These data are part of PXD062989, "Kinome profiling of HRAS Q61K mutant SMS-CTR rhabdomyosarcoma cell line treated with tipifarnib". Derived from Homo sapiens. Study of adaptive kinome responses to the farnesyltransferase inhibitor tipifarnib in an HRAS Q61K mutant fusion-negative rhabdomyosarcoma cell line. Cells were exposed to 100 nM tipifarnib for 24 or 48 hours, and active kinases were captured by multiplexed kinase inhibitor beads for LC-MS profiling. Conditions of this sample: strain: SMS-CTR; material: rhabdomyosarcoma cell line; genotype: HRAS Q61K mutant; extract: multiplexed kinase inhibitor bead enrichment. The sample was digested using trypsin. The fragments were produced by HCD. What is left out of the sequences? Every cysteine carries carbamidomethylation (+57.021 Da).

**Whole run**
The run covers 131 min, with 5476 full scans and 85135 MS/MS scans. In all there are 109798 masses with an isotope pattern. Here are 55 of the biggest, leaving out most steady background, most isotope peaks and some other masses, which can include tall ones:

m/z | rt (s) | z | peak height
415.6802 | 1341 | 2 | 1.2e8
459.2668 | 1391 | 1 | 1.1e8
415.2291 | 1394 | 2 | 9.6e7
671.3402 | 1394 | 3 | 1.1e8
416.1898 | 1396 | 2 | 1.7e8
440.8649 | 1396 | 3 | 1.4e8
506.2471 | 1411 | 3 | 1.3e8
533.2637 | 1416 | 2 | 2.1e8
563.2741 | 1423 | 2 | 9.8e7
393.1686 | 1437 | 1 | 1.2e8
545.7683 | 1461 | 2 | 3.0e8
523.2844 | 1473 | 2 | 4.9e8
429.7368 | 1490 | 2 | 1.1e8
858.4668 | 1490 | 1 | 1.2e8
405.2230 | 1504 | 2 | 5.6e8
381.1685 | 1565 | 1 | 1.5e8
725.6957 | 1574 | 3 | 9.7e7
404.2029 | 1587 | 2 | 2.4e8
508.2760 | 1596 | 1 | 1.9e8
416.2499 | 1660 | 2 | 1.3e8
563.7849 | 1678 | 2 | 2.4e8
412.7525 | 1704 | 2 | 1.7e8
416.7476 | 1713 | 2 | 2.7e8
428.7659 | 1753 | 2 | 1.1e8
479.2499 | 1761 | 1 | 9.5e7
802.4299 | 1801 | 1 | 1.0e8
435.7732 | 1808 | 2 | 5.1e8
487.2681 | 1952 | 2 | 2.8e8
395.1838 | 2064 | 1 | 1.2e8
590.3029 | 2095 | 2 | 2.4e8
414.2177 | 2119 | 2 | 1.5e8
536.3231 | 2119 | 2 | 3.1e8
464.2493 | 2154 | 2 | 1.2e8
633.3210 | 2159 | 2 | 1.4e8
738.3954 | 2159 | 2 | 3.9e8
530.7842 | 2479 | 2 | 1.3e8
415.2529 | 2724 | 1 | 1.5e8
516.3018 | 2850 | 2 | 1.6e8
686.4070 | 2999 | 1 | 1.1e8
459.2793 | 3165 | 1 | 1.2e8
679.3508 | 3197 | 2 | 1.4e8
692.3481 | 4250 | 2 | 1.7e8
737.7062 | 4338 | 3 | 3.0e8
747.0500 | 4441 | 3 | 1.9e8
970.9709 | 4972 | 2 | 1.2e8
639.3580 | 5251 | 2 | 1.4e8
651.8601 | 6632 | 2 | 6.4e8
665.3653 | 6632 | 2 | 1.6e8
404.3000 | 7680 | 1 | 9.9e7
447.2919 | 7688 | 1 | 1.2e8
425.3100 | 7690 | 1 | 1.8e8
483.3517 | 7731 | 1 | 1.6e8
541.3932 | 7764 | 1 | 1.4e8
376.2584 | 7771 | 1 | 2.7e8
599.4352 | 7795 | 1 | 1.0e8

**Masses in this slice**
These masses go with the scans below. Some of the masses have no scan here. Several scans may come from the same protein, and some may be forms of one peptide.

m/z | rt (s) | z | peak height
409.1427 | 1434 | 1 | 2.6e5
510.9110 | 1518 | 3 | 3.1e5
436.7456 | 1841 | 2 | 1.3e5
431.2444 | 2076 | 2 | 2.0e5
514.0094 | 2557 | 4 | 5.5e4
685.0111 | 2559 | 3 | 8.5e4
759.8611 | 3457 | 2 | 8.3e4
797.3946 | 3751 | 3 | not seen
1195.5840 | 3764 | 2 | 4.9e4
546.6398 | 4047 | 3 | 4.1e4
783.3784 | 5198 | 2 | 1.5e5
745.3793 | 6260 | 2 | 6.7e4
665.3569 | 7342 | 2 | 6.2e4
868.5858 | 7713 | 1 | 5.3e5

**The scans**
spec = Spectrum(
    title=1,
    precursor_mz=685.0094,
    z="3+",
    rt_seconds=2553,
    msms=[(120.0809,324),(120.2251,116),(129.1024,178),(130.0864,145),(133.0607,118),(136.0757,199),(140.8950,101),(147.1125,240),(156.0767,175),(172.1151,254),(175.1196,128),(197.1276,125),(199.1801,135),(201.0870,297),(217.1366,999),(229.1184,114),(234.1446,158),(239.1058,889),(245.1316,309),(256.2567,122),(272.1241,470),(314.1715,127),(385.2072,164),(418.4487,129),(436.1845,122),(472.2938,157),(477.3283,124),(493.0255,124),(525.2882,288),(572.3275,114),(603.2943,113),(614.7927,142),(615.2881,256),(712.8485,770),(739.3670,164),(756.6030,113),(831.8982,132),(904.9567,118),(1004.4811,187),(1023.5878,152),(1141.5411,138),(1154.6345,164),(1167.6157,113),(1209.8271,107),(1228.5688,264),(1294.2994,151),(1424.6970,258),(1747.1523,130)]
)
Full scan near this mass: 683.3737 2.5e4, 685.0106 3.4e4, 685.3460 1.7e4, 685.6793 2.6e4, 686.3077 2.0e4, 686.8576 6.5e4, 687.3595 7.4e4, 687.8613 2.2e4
Assignments: 147.11 = y1, 234.14 = y2, 739.37 = y7, 1004.48 = y10, 1141.54 = y11, 1228.57 = y12, 614.79 = y12(2+), 1424.70 = y14, 712.85 = y14(2+), 904.96 = y18(2+), 245.13 = b2, 129.10 = y1-H2O, 130.09 = y1-NH3, 217.14 = a2, 197.13 = int(PV), 201.09 = int(AE), 272.12 = int(AEA), 314.17 = int(LAE), 385.21 = int(LAEA), 120.08 = Imm-F
Proposed sequence: MLAEALPVSHGAHFSGDVSK
Posterior probability: 90%

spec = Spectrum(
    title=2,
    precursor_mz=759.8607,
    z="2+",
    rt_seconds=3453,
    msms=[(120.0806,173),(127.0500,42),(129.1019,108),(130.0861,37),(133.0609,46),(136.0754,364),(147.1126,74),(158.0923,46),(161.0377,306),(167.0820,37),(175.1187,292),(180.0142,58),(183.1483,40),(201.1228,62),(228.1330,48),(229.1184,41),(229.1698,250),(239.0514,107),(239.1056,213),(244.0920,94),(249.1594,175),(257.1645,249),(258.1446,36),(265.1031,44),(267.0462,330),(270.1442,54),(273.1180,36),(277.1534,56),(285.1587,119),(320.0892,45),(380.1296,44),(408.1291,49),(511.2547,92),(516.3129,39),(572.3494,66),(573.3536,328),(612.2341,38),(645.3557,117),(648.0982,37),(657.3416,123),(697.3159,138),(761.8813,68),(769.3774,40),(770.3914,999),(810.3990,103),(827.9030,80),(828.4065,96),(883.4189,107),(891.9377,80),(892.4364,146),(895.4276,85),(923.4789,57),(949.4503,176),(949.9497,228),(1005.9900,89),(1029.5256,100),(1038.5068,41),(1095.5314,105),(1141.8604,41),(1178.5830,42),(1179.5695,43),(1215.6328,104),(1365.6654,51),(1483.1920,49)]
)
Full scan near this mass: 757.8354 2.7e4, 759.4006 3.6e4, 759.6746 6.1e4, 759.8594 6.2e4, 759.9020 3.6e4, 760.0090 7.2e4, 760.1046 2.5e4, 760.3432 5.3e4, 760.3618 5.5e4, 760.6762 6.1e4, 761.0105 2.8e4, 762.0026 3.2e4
Assignments: 147.11 = y1, 511.25 = y5, 697.32 = y7, 810.40 = y8, 923.48 = y9, 1038.51 = y10, 1095.53 = y11, 277.15 = b2, 129.10 = y1-H2O, 130.09 = y1-NH3, 249.16 = a2, 136.08 = Imm-Y
Proposed sequence: YLM[Oxidation]GDLLGEGSYGK
Posterior probability: 99%

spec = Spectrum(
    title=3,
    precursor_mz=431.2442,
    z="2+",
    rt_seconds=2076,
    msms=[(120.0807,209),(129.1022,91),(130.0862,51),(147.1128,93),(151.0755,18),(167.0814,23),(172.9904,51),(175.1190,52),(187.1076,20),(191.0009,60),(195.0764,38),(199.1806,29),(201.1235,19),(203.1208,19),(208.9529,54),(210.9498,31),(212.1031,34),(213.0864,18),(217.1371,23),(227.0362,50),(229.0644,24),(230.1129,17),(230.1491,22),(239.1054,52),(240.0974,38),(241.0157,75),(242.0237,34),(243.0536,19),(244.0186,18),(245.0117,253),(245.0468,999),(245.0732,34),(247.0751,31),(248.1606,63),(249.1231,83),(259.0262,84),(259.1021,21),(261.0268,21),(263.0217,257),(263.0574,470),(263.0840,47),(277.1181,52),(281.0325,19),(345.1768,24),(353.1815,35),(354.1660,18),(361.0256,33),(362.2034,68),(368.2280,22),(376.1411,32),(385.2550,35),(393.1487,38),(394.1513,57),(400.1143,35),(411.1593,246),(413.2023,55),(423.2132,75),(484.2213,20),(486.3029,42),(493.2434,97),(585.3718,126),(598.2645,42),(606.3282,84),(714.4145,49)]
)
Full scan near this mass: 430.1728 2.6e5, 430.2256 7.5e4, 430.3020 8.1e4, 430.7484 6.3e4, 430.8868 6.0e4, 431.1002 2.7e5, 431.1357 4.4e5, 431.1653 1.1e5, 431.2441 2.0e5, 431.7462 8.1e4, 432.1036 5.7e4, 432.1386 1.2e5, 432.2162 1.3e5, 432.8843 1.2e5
Assignments: 175.12 = y1, 385.26 = y3, 486.30 = y4, 585.37 = y5, 714.41 = y6, 277.12 = b2, 368.23 = y3-NH3, 249.12 = a2, 120.08 = Imm-F
Proposed sequence: FEVTPIR
Posterior probability: 80%
Other contenders: FESILPR (confidence 5%)

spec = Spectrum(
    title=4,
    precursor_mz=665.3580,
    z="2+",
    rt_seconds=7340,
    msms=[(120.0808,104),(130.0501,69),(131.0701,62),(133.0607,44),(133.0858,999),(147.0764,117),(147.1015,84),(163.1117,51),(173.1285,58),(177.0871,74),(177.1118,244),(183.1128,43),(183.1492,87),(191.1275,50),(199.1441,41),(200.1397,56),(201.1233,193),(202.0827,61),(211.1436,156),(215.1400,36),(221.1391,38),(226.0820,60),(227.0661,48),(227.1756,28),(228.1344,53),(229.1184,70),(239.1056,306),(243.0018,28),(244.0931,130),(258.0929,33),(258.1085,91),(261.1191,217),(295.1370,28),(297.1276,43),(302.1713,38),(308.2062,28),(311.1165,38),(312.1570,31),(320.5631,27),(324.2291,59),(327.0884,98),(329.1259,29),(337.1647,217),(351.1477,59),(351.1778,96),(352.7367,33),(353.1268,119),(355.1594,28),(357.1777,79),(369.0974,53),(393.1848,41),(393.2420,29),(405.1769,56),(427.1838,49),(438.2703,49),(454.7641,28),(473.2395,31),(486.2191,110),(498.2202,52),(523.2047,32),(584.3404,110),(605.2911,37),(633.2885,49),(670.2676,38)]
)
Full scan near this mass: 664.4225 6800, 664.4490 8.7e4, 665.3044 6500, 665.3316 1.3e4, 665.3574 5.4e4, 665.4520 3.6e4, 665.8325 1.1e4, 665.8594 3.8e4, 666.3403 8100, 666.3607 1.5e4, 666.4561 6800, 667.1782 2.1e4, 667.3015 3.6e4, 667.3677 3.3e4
Assignments: 147.08 = y1, 261.12 = y2, 584.34 = y5, 229.12 = b2, 357.18 = b3, 486.22 = b4, 633.29 = b5, 130.05 = y1-NH3, 244.09 = y2-NH3, 201.12 = a2, 605.29 = a5, 324.23 = int(IPL), 405.18 = int(QEF), 438.27 = int(PLIN), 120.08 = Imm-F
Proposed sequence: DLQEFIPLINQ
Posterior probability: 99%

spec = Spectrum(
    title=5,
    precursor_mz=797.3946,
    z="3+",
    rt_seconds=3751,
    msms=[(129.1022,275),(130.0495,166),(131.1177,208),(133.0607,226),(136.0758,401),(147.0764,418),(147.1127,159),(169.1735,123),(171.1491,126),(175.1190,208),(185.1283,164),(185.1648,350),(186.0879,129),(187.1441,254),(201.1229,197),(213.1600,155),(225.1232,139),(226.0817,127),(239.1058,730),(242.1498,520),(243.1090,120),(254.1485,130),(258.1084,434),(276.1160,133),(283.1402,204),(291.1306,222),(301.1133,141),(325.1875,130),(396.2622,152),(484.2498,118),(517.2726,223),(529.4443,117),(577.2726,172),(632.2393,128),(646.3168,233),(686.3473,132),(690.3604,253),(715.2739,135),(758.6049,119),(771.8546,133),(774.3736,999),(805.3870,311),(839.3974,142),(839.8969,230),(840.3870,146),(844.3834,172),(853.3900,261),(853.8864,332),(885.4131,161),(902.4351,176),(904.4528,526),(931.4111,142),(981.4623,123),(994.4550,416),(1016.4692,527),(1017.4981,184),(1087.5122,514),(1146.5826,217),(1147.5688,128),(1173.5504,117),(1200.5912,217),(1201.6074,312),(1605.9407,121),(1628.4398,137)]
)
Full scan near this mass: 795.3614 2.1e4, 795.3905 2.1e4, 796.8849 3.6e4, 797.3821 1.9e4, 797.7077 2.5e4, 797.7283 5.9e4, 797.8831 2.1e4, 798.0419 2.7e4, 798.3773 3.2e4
Assignments: 175.12 = y1, 517.27 = y4, 646.32 = y5, 774.37 = y7, 902.44 = y8, 1016.47 = y9, 1087.51 = y10, 1200.59 = y11, 242.15 = b2, 885.41 = y8-NH3, 225.12 = b2-NH3, 325.19 = b3-H2O, 1173.55 = b12-NH3, 258.11 = int(GAE)
Proposed sequence: LQTVTGSGMSEVIANQGAENVER
Posterior probability: 90%

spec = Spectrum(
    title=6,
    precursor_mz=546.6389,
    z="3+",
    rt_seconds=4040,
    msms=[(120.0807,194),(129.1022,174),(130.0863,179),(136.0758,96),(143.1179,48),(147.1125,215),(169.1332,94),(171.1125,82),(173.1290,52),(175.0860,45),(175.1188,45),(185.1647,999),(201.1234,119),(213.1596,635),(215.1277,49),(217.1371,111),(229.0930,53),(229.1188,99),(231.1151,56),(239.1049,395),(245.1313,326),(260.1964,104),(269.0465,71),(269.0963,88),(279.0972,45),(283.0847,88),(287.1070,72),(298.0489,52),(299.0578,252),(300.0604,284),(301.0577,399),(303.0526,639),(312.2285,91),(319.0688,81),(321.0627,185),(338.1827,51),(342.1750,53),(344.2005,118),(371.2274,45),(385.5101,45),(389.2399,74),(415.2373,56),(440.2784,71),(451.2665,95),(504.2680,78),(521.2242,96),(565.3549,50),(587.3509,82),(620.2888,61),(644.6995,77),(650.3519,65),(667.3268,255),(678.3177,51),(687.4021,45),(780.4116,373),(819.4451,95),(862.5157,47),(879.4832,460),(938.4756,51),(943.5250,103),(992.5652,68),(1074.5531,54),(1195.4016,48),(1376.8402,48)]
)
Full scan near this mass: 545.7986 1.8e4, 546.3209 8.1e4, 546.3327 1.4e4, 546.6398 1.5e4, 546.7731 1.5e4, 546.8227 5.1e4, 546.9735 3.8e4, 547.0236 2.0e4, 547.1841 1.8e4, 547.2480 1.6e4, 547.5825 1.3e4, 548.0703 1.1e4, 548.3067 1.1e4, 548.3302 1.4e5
Assignments: 147.11 = y1, 587.35 = y5, 943.53 = y9, 1074.55 = y10, 213.16 = b2, 451.27 = b4, 938.48 = b9, 129.10 = y1-H2O, 130.09 = y1-NH3, 185.16 = a2, 338.18 = int(VTH), 342.18 = int(LNN)
Proposed sequence: LVTHLMGADLNNIVK
Posterior probability: 99%

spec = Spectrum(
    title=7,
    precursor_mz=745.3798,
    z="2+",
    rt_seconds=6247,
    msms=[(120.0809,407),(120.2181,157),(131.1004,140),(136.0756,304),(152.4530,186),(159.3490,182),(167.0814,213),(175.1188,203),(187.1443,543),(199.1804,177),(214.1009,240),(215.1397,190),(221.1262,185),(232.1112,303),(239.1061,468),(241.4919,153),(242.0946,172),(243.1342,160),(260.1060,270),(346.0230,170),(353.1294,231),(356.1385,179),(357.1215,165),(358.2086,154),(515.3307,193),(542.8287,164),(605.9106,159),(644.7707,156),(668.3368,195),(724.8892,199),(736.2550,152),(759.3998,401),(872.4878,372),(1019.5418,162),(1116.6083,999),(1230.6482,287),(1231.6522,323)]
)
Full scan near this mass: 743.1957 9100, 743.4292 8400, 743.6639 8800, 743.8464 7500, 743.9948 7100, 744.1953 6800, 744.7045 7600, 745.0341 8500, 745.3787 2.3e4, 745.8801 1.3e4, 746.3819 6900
Assignments: 175.12 = y1, 515.33 = y4, 759.40 = y6, 872.49 = y7, 1116.61 = y9, 1230.65 = y10, 260.11 = b2, 242.09 = b2-H2O, 356.14 = b3-H2O, 357.12 = b3-NH3, 232.11 = a2, 215.14 = int(IE-CO), 243.13 = int(IE), 120.08 = Imm-F, 1231.65 = y10 M+1
Proposed sequence: QMNPFIEDILNR
Posterior probability: 99%

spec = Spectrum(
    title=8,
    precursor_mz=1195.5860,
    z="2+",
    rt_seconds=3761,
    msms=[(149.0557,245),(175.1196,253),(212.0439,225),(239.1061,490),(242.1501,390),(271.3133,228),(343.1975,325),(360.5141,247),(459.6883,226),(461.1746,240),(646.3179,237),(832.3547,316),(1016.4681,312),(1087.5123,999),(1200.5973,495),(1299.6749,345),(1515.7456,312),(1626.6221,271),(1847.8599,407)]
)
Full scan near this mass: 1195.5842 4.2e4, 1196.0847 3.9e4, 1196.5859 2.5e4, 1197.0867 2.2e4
Same neutral mass as scan 5, in a different charge state and at about the same time. Recurring here: that scan's b2, y1, y5, y9, y10 and y11.
Assignments: 175.12 = y1, 646.32 = y5, 1016.47 = y9, 1087.51 = y10, 1200.60 = y11, 1299.67 = y12, 1515.75 = y14, 1847.86 = y18, 242.15 = b2, 343.20 = b3
Proposed sequence: LQTVTGSGMSEVIANQGAENVER
Posterior probability: 90%

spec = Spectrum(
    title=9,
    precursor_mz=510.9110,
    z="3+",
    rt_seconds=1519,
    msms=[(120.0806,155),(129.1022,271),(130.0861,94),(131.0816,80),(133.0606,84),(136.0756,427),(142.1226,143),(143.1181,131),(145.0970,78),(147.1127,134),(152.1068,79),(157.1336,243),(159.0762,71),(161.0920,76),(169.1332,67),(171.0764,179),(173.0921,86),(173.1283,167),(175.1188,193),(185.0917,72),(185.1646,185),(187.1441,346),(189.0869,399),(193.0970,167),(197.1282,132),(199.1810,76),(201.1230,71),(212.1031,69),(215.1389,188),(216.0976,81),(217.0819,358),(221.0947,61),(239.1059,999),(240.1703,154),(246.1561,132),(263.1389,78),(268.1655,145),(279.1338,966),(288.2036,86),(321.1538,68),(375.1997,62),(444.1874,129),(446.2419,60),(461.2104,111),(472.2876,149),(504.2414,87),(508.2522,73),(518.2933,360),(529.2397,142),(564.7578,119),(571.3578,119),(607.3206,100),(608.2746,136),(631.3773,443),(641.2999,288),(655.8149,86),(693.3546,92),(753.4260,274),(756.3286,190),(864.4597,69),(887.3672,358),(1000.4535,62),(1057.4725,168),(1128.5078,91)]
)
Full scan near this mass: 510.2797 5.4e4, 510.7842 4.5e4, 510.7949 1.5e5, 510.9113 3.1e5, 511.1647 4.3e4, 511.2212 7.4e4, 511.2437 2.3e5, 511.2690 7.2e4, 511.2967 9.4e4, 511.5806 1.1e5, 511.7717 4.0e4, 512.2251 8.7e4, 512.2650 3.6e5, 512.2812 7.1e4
Assignments: 175.12 = y1, 246.16 = y2, 375.20 = y3, 504.24 = y4, 641.30 = y5, 321.15 = y5(2+), 756.33 = y6, 887.37 = y7, 444.19 = y7(2+), 1000.45 = y8, 1057.47 = y9, 529.24 = y9(2+), 1128.51 = y10, 564.76 = y10(2+), 608.27 = y11(2+), 215.14 = b2, 197.13 = b2-H2O, 187.14 = a2, 216.10 = int(SAG)
Proposed sequence: LTTSAGIMDHEEAR
Posterior probability: 99%

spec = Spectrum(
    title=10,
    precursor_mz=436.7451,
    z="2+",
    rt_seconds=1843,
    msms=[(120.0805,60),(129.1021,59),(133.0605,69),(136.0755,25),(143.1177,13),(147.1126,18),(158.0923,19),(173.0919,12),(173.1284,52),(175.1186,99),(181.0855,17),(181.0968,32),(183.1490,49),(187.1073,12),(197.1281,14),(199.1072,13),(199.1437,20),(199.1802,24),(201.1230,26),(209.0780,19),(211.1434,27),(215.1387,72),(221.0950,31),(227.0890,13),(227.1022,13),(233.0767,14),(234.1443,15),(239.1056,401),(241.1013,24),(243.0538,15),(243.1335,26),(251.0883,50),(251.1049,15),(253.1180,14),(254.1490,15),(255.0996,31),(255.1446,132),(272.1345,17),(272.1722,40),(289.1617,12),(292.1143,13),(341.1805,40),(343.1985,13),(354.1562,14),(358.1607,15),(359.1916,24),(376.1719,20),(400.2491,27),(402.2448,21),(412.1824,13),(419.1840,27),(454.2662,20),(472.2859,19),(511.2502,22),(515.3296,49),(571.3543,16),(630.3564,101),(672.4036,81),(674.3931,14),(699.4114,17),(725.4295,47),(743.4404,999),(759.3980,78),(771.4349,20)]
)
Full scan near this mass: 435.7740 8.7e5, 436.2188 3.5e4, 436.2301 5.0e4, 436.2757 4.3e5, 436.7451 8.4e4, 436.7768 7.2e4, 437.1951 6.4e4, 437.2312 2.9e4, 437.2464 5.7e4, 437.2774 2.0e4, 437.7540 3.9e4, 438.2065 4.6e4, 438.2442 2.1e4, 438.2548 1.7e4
Against scan 7, the neutral mass is about 617.27 Da lighter. The peaks in common include that scan's y1, y4 and y6.
Assignments: 175.12 = y1, 289.16 = y2, 402.24 = y3, 515.33 = y4, 630.36 = y5, 759.40 = y6, 243.13 = b2, 358.16 = b3, 158.09 = y1-NH3, 272.13 = y2-NH3, 215.14 = a2
Proposed sequence: IEDILNR
Posterior probability: 99%

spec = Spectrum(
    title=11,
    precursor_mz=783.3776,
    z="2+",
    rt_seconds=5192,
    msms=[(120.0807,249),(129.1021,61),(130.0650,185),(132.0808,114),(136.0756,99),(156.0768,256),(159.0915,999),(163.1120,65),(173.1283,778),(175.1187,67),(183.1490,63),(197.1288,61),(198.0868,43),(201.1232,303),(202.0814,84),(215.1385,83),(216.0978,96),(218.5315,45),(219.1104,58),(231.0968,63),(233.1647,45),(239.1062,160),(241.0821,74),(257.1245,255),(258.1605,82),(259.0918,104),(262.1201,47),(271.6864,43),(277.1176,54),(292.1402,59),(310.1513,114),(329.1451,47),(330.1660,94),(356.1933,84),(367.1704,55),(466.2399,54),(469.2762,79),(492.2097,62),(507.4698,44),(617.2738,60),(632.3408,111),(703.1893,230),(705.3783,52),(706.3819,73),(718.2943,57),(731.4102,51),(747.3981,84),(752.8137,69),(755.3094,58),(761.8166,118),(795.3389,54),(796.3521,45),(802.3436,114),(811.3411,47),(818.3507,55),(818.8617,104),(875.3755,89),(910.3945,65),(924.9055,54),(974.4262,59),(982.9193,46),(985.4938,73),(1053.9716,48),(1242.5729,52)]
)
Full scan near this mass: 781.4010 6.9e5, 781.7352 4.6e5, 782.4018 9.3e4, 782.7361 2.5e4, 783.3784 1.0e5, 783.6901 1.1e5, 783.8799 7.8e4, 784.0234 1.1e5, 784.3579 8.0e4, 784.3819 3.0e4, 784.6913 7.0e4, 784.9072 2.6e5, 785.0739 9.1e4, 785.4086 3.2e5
Assignments: 156.08 = y1, 257.12 = y2, 356.19 = y3, 469.28 = y4, 632.34 = y5, 731.41 = y6, 201.12 = b2, 330.17 = b3, 173.13 = a2, 329.15 = int(NDV), 492.21 = int(NDVY), 120.08 = Imm-F, 136.08 = Imm-Y
Proposed sequence: SLEEFNDVYLVTH
Posterior probability: 99%

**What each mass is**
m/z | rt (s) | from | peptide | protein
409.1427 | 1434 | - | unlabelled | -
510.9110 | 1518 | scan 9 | LTTSAGIMDHEEAR | RPS15A
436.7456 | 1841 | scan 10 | IEDILNR | XPOT (or a close relative)
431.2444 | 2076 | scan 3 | FEVTPIR (uncertain) | LBR, if the peptide is right
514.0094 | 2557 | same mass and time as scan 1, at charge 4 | MLAEALPVSHGAHFSGDVSK | XPOT
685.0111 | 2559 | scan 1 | MLAEALPVSHGAHFSGDVSK | XPOT
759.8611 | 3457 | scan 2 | YLM[Oxidation]GDLLGEGSYGK | STK11
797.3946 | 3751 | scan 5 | LQTVTGSGMSEVIANQGAENVER | XPOT
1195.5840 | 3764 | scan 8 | LQTVTGSGMSEVIANQGAENVER | XPOT
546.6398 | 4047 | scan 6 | LVTHLMGADLNNIVK | MAPK14
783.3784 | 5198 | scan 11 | SLEEFNDVYLVTH | MAPK14
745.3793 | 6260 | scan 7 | QMNPFIEDILNR | XPOT
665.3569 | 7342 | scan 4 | DLQEFIPLINQ | XPOT
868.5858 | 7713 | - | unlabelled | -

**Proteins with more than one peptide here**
- Scans 1, 4, 5, 7, 8 and 10: 5 peptides of Exportin-T (XPOT, O43592). These scans cover residues 455-474, 558-569, 738-748 and 802-824 of its 962 residues. 1 of the peptides could also come from a close relative.
- Scans 6 and 11: 2 peptides of Mitogen-activated protein kinase 14 (MAPK14, Q16539). These scans cover residues 95-118 of its 360 residues.